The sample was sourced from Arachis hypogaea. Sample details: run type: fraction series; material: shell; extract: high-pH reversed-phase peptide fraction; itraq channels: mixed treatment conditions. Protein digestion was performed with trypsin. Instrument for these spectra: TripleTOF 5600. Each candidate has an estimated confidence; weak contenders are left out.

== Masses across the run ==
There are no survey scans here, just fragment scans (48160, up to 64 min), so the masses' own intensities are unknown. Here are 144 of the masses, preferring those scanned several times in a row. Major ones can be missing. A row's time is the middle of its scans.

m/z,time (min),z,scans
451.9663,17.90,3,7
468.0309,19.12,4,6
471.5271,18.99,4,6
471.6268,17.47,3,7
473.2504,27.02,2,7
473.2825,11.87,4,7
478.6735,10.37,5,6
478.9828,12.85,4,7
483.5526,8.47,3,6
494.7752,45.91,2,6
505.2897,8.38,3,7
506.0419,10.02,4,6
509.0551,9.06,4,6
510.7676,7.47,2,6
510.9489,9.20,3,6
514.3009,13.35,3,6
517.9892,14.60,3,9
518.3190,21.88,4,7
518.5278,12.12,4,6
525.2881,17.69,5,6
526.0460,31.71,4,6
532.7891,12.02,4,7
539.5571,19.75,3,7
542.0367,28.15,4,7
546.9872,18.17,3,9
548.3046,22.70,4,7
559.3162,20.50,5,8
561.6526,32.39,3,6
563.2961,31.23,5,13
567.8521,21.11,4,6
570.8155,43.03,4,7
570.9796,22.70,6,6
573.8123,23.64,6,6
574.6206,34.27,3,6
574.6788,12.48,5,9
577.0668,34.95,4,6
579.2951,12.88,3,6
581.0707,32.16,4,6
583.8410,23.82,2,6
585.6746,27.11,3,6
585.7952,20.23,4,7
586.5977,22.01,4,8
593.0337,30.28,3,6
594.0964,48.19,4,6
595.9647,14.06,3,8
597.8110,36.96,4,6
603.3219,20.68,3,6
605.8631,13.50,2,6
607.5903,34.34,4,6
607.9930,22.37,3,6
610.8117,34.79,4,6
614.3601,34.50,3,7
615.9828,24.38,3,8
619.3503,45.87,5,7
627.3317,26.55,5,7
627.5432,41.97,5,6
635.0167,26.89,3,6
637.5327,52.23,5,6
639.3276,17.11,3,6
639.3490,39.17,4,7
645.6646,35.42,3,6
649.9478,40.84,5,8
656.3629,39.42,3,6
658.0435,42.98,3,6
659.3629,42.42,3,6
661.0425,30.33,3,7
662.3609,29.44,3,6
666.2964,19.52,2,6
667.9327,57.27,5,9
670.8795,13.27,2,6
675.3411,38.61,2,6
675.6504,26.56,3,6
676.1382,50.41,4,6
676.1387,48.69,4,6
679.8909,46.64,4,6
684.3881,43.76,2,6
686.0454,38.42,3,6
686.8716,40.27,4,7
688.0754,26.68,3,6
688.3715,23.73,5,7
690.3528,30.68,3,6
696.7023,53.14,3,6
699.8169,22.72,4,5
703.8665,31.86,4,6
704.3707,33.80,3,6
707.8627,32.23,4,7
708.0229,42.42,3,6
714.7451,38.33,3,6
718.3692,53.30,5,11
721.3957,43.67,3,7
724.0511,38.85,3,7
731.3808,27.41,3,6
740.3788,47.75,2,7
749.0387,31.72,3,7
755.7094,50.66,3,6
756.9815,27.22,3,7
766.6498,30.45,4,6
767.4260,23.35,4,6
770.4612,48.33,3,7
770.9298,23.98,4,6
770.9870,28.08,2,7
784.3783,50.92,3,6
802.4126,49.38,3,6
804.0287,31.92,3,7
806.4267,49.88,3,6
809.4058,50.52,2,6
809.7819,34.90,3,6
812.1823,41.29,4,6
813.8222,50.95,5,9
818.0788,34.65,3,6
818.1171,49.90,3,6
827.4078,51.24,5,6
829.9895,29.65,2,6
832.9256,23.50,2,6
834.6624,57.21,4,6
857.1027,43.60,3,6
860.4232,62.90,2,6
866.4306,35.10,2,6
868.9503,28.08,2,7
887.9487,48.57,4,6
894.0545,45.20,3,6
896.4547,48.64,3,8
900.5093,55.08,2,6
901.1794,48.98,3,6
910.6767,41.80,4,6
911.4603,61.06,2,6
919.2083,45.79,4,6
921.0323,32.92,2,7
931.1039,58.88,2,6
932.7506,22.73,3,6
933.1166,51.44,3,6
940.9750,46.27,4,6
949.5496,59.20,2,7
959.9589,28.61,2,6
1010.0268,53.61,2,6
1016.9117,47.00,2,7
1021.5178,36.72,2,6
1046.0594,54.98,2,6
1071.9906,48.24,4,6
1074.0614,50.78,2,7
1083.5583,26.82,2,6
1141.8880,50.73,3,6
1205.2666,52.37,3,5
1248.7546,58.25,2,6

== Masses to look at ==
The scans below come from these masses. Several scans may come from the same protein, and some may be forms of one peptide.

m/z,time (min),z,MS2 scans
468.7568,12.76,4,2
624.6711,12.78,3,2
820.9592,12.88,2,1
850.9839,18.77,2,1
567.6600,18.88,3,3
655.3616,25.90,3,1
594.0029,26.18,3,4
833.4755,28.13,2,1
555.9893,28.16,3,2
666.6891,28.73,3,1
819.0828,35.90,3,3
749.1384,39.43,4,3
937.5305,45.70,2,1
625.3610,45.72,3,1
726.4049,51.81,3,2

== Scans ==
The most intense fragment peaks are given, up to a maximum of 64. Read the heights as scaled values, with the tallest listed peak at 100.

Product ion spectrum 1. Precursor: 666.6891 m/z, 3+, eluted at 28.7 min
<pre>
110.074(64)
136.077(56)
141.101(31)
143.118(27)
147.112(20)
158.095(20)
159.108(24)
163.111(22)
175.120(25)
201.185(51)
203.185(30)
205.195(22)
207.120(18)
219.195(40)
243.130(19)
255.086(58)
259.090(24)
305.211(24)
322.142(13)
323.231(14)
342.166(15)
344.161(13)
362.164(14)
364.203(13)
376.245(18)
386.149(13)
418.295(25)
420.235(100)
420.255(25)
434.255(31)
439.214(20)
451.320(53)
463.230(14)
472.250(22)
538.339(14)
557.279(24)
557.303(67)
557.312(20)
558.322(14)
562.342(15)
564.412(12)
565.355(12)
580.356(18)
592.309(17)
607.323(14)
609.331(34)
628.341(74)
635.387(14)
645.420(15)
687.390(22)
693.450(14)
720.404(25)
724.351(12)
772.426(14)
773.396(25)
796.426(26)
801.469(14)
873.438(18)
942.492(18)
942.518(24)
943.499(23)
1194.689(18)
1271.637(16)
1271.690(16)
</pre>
Identified fragments: 175.120 is y_1 | 609.331 is y_5 | 942.492 is y_8 | 420.235 is b_1 | 557.303 is b_2 | 628.341 is b_3 | 364.203 is b_4++ | 472.250 is b_6++ | 158.095 is y_1-NH3 | 592.309 is y_5-NH3 | 796.426 is b_5-H2O | 463.230 is b_6-H2O++ | 322.142 is int YGT | 110.074 is immonium H | 136.077 is immonium Y | 305.211 is whole tag
Top candidate: [iTRAQ8plex]-DHAVSELGIYGTYLR
Est. probability: 0.99
Lower-ranked matches: n/a

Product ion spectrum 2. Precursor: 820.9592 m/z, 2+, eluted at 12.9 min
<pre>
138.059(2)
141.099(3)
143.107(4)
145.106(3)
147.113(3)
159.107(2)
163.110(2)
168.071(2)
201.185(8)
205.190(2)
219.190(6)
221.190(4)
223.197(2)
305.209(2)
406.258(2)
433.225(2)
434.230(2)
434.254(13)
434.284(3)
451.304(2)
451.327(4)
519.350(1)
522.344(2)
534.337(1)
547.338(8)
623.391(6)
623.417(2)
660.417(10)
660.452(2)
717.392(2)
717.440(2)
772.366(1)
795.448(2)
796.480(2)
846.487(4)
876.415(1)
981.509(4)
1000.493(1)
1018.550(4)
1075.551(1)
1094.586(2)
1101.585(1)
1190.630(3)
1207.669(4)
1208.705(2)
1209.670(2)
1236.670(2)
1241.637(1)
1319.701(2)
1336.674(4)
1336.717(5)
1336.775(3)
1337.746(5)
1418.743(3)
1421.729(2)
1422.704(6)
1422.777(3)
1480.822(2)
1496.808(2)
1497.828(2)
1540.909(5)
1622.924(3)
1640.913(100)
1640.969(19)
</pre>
Identified fragments: 451.327 is y_1 | 623.391 is y_3 | 795.448 is y_5 | 981.509 is y_7 | 1094.586 is y_8 | 1207.669 is y_9 | 434.254 is b_1 | 547.338 is b_2 | 660.417 is b_3 | 717.440 is b_4 | 846.487 is b_5 | 1018.550 is b_7 | 1190.630 is b_9 | 434.284 is y_1-NH3 | 1101.585 is b_8-H2O | 406.258 is a_1 | 519.350 is a_2 | 305.209 is whole tag
Top candidate: [iTRAQ8plex]-EILGEGDTAK[iTRAQ8plex]
Est. probability: 0.99
Lower-ranked matches: n/a

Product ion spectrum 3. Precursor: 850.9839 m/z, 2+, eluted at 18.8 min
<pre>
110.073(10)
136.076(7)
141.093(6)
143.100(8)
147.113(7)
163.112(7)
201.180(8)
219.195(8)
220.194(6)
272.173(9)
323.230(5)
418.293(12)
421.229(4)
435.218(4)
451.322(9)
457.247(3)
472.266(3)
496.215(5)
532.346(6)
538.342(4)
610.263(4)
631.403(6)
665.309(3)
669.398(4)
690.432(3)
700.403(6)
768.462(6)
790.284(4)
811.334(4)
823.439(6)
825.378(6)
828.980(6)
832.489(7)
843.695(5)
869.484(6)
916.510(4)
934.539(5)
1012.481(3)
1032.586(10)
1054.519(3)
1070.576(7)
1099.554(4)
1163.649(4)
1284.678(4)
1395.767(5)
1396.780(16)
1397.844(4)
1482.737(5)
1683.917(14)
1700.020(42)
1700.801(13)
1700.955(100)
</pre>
Identified fragments: 451.322 is y_1 | 538.342 is y_2 | 669.398 is y_3 | 768.462 is y_4 | 1070.576 is y_7 | 418.293 is b_1 | 532.346 is b_2 | 631.403 is b_3 | 832.489 is b_5 | 1032.586 is b_7 | 1163.649 is b_8 | 916.510 is b_6-NH3
Top candidate: [iTRAQ8plex]-LNVSNTVMSK[iTRAQ8plex]
Est. probability: 0.99
Lower-ranked matches: n/a

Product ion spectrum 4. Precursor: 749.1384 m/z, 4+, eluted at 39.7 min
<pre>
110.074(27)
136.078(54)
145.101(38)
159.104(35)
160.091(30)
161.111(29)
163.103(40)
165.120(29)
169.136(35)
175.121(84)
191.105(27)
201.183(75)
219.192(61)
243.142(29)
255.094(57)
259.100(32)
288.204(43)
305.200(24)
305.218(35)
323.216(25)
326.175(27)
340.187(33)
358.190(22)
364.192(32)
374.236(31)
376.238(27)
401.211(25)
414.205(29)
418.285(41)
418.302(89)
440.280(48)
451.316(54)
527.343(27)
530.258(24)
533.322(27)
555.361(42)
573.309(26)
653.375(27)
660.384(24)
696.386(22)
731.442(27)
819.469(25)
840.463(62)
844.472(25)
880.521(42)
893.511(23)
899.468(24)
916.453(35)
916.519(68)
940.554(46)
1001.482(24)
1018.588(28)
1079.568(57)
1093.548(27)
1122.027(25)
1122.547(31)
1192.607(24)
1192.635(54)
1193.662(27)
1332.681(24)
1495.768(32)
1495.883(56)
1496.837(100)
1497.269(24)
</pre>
Identified fragments: 175.121 is y_1 | 288.204 is y_2 | 1332.681 is y_11 | 418.302 is b_1 | 555.361 is b_2 | 376.238 is b_4++ | 880.521 is b_5 | 110.074 is immonium H | 136.078 is immonium Y
Top candidate: [iTRAQ8plex]-LHPVEIFYTQEPERDYLEAAIR
Est. probability: 0.90
Lower-ranked matches: n/a

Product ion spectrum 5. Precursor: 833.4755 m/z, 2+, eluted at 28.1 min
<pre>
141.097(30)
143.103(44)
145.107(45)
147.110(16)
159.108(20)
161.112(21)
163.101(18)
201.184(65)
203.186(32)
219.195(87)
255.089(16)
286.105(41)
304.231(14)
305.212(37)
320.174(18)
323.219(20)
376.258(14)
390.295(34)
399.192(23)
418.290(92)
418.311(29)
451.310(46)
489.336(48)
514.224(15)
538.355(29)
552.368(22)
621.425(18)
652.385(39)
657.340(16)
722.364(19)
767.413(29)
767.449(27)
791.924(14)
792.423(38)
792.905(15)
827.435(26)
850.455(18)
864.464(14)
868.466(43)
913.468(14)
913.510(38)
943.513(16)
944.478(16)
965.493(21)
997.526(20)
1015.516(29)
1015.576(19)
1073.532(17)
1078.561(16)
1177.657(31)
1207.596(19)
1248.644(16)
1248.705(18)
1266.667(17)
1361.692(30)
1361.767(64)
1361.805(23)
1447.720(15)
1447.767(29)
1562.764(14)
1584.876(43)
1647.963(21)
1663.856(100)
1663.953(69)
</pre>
Identified fragments: 451.310 is y_1 | 538.355 is y_2 | 1177.657 is y_7 | 1248.644 is y_8 | 418.290 is b_1 | 489.336 is b_2 | 652.385 is b_3 | 767.413 is b_4 | 868.466 is b_5 | 1015.516 is b_6 | 850.455 is b_5-H2O | 997.526 is b_6-H2O | 390.295 is a_1 | 305.212 is whole tag
Top candidate: [iTRAQ8plex]-LAYDTFISK[iTRAQ8plex]
Est. probability: 0.99
Lower-ranked matches: n/a

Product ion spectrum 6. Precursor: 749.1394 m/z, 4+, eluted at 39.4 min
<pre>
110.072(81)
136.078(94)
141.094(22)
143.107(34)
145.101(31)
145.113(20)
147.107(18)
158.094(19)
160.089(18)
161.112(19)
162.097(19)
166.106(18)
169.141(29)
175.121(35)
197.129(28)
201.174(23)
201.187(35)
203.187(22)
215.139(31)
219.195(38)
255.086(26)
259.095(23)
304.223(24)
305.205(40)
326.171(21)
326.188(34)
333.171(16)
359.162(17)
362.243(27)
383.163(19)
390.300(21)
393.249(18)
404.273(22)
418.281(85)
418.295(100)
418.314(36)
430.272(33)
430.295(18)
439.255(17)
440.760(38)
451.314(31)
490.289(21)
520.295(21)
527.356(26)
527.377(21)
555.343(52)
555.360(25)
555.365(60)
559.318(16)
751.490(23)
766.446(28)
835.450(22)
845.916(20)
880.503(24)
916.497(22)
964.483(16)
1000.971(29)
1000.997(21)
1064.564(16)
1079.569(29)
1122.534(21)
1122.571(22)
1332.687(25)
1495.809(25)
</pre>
Same precursor as scan 4 and at about the same time. Recurring here: that scan's b_1, b_2, b_5, y_1 and y_11.
Identified fragments: 175.121 is y_1 | 430.272 is y_4 | 559.318 is y_5 | 1332.687 is y_11 | 845.916 is y_14++ | 1000.997 is y_16++ | 418.295 is b_1 | 555.360 is b_2 | 751.490 is b_4 | 880.503 is b_5 | 440.760 is b_5++ | 158.094 is y_1-NH3 | 390.300 is a_1 | 527.356 is a_2 | 326.171 is int PVE | 439.255 is int PVEI | 110.072 is immonium H | 136.078 is immonium Y
Top candidate: [iTRAQ8plex]-LHPVEIFYTQEPERDYLEAAIR
Est. probability: 0.90
Lower-ranked matches: n/a

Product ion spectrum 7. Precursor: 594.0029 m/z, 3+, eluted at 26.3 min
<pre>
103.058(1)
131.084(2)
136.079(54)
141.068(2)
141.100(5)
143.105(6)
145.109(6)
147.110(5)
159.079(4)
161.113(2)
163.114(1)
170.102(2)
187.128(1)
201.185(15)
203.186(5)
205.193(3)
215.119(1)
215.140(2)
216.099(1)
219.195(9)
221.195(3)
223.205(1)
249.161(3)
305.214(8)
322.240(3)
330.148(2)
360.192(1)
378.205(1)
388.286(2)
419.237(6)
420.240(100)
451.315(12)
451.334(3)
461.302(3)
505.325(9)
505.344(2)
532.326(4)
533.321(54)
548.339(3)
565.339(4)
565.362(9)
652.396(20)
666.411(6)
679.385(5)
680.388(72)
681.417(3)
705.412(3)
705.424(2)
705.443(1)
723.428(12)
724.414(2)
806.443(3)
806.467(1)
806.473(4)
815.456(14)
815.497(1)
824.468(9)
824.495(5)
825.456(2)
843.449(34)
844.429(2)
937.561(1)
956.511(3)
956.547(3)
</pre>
Identified fragments: 451.315 is y_1 | 565.362 is y_2 | 666.411 is y_3 | 723.428 is y_4 | 824.468 is y_5 | 937.561 is y_6 | 420.240 is b_1 | 533.321 is b_2 | 680.388 is b_3 | 843.449 is b_4 | 956.547 is b_5 | 548.339 is y_2-NH3 | 705.424 is y_4-H2O | 806.467 is y_5-H2O | 825.456 is b_4-H2O | 505.325 is a_2 | 652.396 is a_3 | 815.456 is a_4 | 215.140 is int IT | 216.099 is int TN | 136.079 is immonium Y | 305.214 is whole tag
Top candidate: [iTRAQ8plex]-DIFYITGTNK[iTRAQ8plex]
Est. probability: 0.99
Lower-ranked matches: n/a

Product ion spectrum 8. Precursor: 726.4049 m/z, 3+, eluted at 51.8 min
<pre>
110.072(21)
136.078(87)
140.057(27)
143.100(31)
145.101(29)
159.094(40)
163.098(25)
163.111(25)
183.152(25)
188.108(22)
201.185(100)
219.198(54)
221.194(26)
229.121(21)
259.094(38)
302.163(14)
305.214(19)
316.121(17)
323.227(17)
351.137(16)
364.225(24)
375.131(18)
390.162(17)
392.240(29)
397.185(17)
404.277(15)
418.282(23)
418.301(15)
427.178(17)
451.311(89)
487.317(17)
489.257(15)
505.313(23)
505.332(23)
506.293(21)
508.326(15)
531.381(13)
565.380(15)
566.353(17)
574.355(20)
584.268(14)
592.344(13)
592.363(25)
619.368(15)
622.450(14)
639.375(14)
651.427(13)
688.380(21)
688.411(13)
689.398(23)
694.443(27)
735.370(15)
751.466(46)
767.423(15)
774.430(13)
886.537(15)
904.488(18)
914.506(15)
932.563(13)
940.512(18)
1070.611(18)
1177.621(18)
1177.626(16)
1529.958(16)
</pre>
Identified fragments: 451.311 is y_1 | 566.353 is y_2 | 418.301 is b_1 | 531.381 is b_2 | 694.443 is b_3 | 751.466 is b_4 | 1070.611 is b_7 | 489.257 is y_6-NH3++ | 136.078 is immonium Y | 305.214 is whole tag
Top candidate: [iTRAQ8plex]-ILYGYVGIAEDLDK[iTRAQ8plex]
Est. probability: 0.99
Lower-ranked matches: n/a

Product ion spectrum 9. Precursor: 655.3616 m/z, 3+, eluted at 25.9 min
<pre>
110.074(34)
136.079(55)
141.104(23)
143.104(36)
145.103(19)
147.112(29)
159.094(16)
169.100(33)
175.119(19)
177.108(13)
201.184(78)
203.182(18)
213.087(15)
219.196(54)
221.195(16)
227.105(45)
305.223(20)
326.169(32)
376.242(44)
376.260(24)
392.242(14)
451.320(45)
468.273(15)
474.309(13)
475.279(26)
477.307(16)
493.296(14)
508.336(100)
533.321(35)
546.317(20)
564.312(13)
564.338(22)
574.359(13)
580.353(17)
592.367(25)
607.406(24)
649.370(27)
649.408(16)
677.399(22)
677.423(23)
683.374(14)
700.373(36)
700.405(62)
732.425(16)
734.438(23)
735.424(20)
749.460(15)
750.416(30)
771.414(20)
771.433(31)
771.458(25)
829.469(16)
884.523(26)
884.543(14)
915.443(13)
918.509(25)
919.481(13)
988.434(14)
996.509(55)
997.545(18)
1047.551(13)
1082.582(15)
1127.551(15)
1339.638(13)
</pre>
Identified fragments: 451.320 is y_1 | 508.336 is y_2 | 607.406 is y_3 | 1082.582 is y_7 | 700.373 is y_10++ | 376.242 is b_1 | 477.307 is b_2 | 564.338 is b_3 | 677.423 is b_4 | 734.438 is b_5 | 1127.551 is b_8 | 475.279 is y_6-H2O++ | 546.317 is b_3-H2O | 1339.638 is b_10-NH3
Top candidate: [iTRAQ8plex]-ATSLGFDMQTVGK[iTRAQ8plex] picked at isotope +1
Est. probability: 0.99
Lower-ranked matches: n/a

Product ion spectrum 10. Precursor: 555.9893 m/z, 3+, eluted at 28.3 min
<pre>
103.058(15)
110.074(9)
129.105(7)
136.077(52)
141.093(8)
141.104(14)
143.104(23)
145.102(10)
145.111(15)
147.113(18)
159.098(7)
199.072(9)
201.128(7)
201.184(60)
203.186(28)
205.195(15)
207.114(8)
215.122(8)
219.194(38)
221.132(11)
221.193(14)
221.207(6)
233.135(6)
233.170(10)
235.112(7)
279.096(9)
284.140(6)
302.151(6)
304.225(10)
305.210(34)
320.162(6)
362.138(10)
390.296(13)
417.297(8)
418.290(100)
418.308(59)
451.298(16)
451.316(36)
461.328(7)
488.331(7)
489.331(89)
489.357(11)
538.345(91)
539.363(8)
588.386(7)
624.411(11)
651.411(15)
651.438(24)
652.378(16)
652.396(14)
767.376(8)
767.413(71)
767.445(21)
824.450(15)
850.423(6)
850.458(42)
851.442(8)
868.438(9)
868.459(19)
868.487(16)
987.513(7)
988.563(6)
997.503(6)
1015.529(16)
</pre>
The same neutral mass as scan 5, in a different charge state and at about the same time. Recurring here: scan 5's b_1, b_2, b_3, b_4, b_5, b_6, y_1 and y_2.
Identified fragments: 451.316 is y_1 | 538.345 is y_2 | 651.438 is y_3 | 418.290 is b_1 | 489.331 is b_2 | 652.396 is b_3 | 767.413 is b_4 | 868.459 is b_5 | 1015.529 is b_6 | 850.458 is b_5-H2O | 997.503 is b_6-H2O | 390.296 is a_1 | 461.328 is a_2 | 624.411 is a_3 | 279.096 is int YD | 136.077 is immonium Y | 305.210 is whole tag
Top candidate: [iTRAQ8plex]-LAYDTFISK[iTRAQ8plex]
Est. probability: 0.99
Lower-ranked matches: n/a

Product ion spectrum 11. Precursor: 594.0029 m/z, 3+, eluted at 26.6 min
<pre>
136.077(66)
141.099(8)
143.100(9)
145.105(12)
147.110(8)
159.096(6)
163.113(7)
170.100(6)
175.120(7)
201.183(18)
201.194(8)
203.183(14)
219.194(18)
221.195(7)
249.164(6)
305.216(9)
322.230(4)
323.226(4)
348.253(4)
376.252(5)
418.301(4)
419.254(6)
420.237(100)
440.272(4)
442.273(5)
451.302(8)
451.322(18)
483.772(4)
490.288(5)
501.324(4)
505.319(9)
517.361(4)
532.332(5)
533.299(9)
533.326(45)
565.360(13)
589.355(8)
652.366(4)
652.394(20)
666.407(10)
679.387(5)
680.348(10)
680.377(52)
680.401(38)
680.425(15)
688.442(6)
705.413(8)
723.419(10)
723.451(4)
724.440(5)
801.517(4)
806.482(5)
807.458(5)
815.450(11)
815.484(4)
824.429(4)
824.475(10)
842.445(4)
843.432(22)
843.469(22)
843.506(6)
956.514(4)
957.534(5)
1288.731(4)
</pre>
Same precursor as scan 7 and at about the same time. Recurring here: that scan's b_1, b_2, b_3, y_1, y_2, y_3, y_4 and y_5.
Identified fragments: 451.322 is y_1 | 565.360 is y_2 | 666.407 is y_3 | 723.419 is y_4 | 824.475 is y_5 | 420.237 is b_1 | 533.326 is b_2 | 680.401 is b_3 | 843.469 is b_4 | 705.413 is y_4-H2O | 806.482 is y_5-H2O | 807.458 is y_5-NH3 | 505.319 is a_2 | 652.394 is a_3 | 136.077 is immonium Y
Top candidate: [iTRAQ8plex]-DIFYITGTNK[iTRAQ8plex]
Est. probability: 0.99
Lower-ranked matches: n/a

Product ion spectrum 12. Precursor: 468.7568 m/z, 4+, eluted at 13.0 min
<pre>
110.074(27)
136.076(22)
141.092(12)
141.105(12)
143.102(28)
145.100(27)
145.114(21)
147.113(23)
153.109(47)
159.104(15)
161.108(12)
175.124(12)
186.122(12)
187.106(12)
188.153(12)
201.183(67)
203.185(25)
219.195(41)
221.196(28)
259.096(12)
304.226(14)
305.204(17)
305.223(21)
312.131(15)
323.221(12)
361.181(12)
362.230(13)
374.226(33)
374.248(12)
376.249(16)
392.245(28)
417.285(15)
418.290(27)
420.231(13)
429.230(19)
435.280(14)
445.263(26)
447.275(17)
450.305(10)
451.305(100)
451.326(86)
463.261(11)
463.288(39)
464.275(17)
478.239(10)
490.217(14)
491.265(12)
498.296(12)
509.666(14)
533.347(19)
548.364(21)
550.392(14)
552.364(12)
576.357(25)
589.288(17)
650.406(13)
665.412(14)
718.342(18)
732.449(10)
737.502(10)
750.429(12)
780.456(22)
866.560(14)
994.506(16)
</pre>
Identified fragments: 451.326 is y_1 | 550.392 is y_2 | 665.412 is y_3 | 780.456 is y_4 | 392.245 is b_1 | 463.288 is b_2 | 576.357 is b_3 | 750.429 is b_5 | 445.263 is b_2-H2O | 435.280 is a_2 | 548.364 is a_3
Top candidate: [iTRAQ8plex]-SALSSENVDDVK[iTRAQ8plex]
Est. probability: 0.99
Lower-ranked matches: n/a

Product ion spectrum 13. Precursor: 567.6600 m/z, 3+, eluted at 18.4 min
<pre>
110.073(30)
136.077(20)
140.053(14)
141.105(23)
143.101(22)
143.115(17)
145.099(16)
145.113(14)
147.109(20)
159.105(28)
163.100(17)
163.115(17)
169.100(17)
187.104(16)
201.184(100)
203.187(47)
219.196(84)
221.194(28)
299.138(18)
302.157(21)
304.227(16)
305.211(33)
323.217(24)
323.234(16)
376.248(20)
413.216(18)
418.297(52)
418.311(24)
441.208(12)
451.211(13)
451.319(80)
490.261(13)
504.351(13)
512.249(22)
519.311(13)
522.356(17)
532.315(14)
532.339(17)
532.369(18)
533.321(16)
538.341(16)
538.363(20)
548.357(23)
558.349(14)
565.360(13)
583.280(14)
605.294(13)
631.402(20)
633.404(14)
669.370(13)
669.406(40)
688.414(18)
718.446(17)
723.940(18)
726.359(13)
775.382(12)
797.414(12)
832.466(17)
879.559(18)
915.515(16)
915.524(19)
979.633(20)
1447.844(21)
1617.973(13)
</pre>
Same neutral mass as scan 3, at another charge and at about the same time. Shared peaks include that scan's b_1, b_2, b_3, y_1 and y_2.
Identified fragments: 451.319 is y_1 | 538.341 is y_2 | 418.297 is b_1 | 532.339 is b_2 | 631.402 is b_3 | 718.446 is b_4 | 915.524 is b_6-H2O | 504.351 is a_2 | 305.211 is whole tag
Top candidate: [iTRAQ8plex]-LNVSNTVMSK[iTRAQ8plex]
Est. probability: 0.99
Lower-ranked matches: n/a

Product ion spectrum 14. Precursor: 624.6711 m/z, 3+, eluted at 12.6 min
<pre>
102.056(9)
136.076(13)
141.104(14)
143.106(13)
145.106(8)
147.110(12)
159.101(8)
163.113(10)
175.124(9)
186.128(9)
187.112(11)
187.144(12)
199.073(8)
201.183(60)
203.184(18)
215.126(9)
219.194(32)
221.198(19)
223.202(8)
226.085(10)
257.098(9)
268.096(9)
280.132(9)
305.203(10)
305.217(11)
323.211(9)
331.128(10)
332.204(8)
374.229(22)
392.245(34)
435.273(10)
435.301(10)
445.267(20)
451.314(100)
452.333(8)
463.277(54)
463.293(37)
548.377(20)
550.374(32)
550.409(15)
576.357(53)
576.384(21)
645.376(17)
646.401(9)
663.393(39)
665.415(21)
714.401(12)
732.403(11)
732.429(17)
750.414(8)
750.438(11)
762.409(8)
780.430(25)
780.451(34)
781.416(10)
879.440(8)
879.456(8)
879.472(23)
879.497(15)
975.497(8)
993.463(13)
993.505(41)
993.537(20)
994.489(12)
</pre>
The same neutral mass as scan 12, in a different charge state and at about the same time. Recurring here: that scan's b_1, b_2, b_3, b_5, y_1 and y_3.
Identified fragments: 451.314 is y_1 | 550.374 is y_2 | 665.415 is y_3 | 780.430 is y_4 | 879.497 is y_5 | 993.537 is y_6 | 392.245 is b_1 | 463.277 is b_2 | 576.357 is b_3 | 663.393 is b_4 | 750.438 is b_5 | 879.472 is b_6 | 993.505 is b_7 | 762.409 is y_4-H2O | 445.267 is b_2-H2O | 645.376 is b_4-H2O | 732.429 is b_5-H2O | 975.497 is b_7-H2O | 548.377 is a_3
Top candidate: [iTRAQ8plex]-SALSSENVDDVK[iTRAQ8plex]
Est. probability: 0.99
Lower-ranked matches: n/a

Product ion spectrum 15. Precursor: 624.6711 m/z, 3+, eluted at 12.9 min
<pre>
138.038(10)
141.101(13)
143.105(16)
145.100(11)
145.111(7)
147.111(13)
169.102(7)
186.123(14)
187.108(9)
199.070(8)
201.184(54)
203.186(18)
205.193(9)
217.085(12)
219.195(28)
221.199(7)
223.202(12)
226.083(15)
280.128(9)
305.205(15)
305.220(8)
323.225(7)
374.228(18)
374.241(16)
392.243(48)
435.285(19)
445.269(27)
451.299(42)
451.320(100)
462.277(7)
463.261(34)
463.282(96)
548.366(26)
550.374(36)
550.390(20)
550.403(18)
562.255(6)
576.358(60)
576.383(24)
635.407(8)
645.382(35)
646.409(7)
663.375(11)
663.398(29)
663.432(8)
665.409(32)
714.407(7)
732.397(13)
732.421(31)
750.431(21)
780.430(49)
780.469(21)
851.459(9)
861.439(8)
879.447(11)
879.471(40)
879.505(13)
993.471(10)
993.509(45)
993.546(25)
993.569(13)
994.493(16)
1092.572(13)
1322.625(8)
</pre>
The same precursor as scan 14 and at about the same time. Recurring here: that scan's b_5, b_6, b_7, y_1, y_3, y_4, y_5 and y_6.
Identified fragments: 451.320 is y_1 | 550.390 is y_2 | 665.409 is y_3 | 780.430 is y_4 | 879.505 is y_5 | 993.546 is y_6 | 392.243 is b_1 | 463.282 is b_2 | 576.358 is b_3 | 663.398 is b_4 | 750.431 is b_5 | 879.471 is b_6 | 993.509 is b_7 | 1092.572 is b_8 | 1322.625 is b_10 | 445.269 is b_2-H2O | 645.382 is b_4-H2O | 732.421 is b_5-H2O | 435.285 is a_2 | 548.366 is a_3
Top candidate: [iTRAQ8plex]-SALSSENVDDVK[iTRAQ8plex]
Est. probability: 0.99
Lower-ranked matches: n/a

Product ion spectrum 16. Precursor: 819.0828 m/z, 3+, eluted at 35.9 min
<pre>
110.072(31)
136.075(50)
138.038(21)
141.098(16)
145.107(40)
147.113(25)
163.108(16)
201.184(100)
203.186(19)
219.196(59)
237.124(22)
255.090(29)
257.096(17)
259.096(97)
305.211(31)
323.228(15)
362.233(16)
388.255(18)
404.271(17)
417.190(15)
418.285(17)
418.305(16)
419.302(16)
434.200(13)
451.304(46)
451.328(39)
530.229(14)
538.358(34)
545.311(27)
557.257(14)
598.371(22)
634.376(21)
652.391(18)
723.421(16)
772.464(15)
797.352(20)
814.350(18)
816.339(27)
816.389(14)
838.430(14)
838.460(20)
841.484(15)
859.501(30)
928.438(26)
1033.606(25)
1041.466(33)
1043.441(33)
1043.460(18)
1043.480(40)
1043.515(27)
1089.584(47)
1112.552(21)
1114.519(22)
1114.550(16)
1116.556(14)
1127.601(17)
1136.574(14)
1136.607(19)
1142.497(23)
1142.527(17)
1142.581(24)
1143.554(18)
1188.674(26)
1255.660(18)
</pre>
Identified fragments: 1127.601 is y_7 | 772.464 is b_4 | 859.501 is b_5 | 841.484 is b_5-H2O | 110.072 is immonium H | 305.211 is whole tag
Top candidate: [iTRAQ8plex]-PLAWSHFNAEGDVEFK[iTRAQ8plex]
Est. probability: 0.35
Lower-ranked matches: n/a

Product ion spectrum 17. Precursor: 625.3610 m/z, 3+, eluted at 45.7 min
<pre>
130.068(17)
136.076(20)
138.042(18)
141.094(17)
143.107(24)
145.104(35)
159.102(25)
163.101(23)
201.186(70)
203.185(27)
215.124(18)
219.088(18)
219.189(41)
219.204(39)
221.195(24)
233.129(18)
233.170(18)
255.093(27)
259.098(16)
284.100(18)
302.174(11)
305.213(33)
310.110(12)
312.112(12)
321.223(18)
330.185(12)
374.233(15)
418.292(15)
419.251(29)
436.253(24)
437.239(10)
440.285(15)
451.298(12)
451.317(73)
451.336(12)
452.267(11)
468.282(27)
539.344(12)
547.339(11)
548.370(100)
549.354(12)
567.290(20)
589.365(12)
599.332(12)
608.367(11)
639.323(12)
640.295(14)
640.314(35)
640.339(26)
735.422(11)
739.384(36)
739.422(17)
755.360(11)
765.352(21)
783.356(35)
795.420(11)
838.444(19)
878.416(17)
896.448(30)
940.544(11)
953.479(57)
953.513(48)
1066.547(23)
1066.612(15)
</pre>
Identified fragments: 451.317 is y_1 | 548.370 is y_2 | 468.282 is b_1 | 640.314 is b_3 | 739.384 is b_4 | 838.444 is b_5 | 953.479 is b_6 | 1066.547 is b_7 | 440.285 is a_1 | 136.076 is immonium Y | 305.213 is whole tag
Top candidate: [iTRAQ8plex]-YGDVVDIFIPK[iTRAQ8plex]
Est. probability: 0.99
Lower-ranked matches: n/a

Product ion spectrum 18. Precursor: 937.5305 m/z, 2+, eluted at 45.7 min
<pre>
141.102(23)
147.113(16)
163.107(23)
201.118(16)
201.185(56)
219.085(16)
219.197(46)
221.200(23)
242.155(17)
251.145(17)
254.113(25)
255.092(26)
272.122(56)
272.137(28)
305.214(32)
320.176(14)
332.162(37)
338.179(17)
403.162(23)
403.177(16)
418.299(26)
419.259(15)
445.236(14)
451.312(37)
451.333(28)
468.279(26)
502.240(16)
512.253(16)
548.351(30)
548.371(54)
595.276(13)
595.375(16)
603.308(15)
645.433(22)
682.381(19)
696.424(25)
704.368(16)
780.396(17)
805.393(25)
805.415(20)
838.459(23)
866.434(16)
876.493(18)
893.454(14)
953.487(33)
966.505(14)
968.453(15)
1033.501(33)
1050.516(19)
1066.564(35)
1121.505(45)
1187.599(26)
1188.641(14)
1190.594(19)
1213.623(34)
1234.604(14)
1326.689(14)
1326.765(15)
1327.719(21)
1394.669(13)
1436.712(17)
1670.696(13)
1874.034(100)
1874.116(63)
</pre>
The same neutral mass as scan 17, at another charge and at about the same time. The peaks in common include that scan's b_1, b_5, b_6, b_7, y_1 and y_2.
Identified fragments: 451.312 is y_1 | 548.371 is y_2 | 468.279 is b_1 | 838.459 is b_5 | 953.487 is b_6 | 1066.564 is b_7 | 1213.623 is b_8 | 305.214 is whole tag
Top candidate: [iTRAQ8plex]-YGDVVDIFIPK[iTRAQ8plex]
Est. probability: 0.99
Lower-ranked matches: n/a

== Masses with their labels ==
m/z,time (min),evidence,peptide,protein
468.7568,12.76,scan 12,[iTRAQ8plex]-SALSSENVDDVK[iTRAQ8plex],Endoplasmin homolog (A0A445CCH7)
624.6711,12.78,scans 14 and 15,[iTRAQ8plex]-SALSSENVDDVK[iTRAQ8plex],Endoplasmin homolog (A0A445CCH7)
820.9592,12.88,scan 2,[iTRAQ8plex]-EILGEGDTAK[iTRAQ8plex],Endoplasmin homolog (A0A445CCH7)
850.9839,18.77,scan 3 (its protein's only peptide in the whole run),[iTRAQ8plex]-LNVSNTVMSK[iTRAQ8plex],glutamine--tRNA ligase (A0A444XUY1) (rests on one peptide)
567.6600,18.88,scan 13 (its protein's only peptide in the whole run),[iTRAQ8plex]-LNVSNTVMSK[iTRAQ8plex],glutamine--tRNA ligase (A0A444XUY1) (rests on one peptide)
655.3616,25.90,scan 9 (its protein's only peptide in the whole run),[iTRAQ8plex]-ATSLGFDMQTVGK[iTRAQ8plex] picked at isotope +1,AIG1-type G domain-containing protein (A0A445EC73) (rests on one peptide)
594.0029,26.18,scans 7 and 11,[iTRAQ8plex]-DIFYITGTNK[iTRAQ8plex],Endoplasmin homolog (A0A445CCH7)
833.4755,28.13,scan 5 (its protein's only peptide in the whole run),[iTRAQ8plex]-LAYDTFISK[iTRAQ8plex],Glucosamine/galactosamine-6-phosphate isomerase domain-containing protein (A0A445CB67) (rests on one peptide)
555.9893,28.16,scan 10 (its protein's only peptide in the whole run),[iTRAQ8plex]-LAYDTFISK[iTRAQ8plex],Glucosamine/galactosamine-6-phosphate isomerase domain-containing protein (A0A445CB67) (rests on one peptide)
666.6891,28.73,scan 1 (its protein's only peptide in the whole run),[iTRAQ8plex]-DHAVSELGIYGTYLR,Glutathione synthetase (A0A444YK58) (rests on one peptide)
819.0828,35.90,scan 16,[iTRAQ8plex]-PLAWSHFNAEGDVEFK[iTRAQ8plex] (only a guess),"Endoplasmin homolog (A0A445CCH7), if the peptide is right"
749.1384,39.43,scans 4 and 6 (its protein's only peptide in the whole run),[iTRAQ8plex]-LHPVEIFYTQEPERDYLEAAIR,RNA helicase (A0A444YA51) (rests on one peptide)
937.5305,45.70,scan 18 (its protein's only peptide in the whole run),[iTRAQ8plex]-YGDVVDIFIPK[iTRAQ8plex],RRM domain-containing protein (A0A444WZ06) (rests on one peptide)
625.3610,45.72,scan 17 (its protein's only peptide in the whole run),[iTRAQ8plex]-YGDVVDIFIPK[iTRAQ8plex],RRM domain-containing protein (A0A444WZ06) (rests on one peptide)
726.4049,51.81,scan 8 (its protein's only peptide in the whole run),[iTRAQ8plex]-ILYGYVGIAEDLDK[iTRAQ8plex],XS domain-containing protein (A0A445BGB6) (rests on one peptide)

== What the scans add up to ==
- Scans 2, 7, 11, 12, 14 and 15: 3 peptides of Endoplasmin homolog (Ahy_A07g034704, A0A445CCH7). These scans cover residues 128-137, 565-574 and 648-659 of its 805 residues. Scan 16 may belong here too.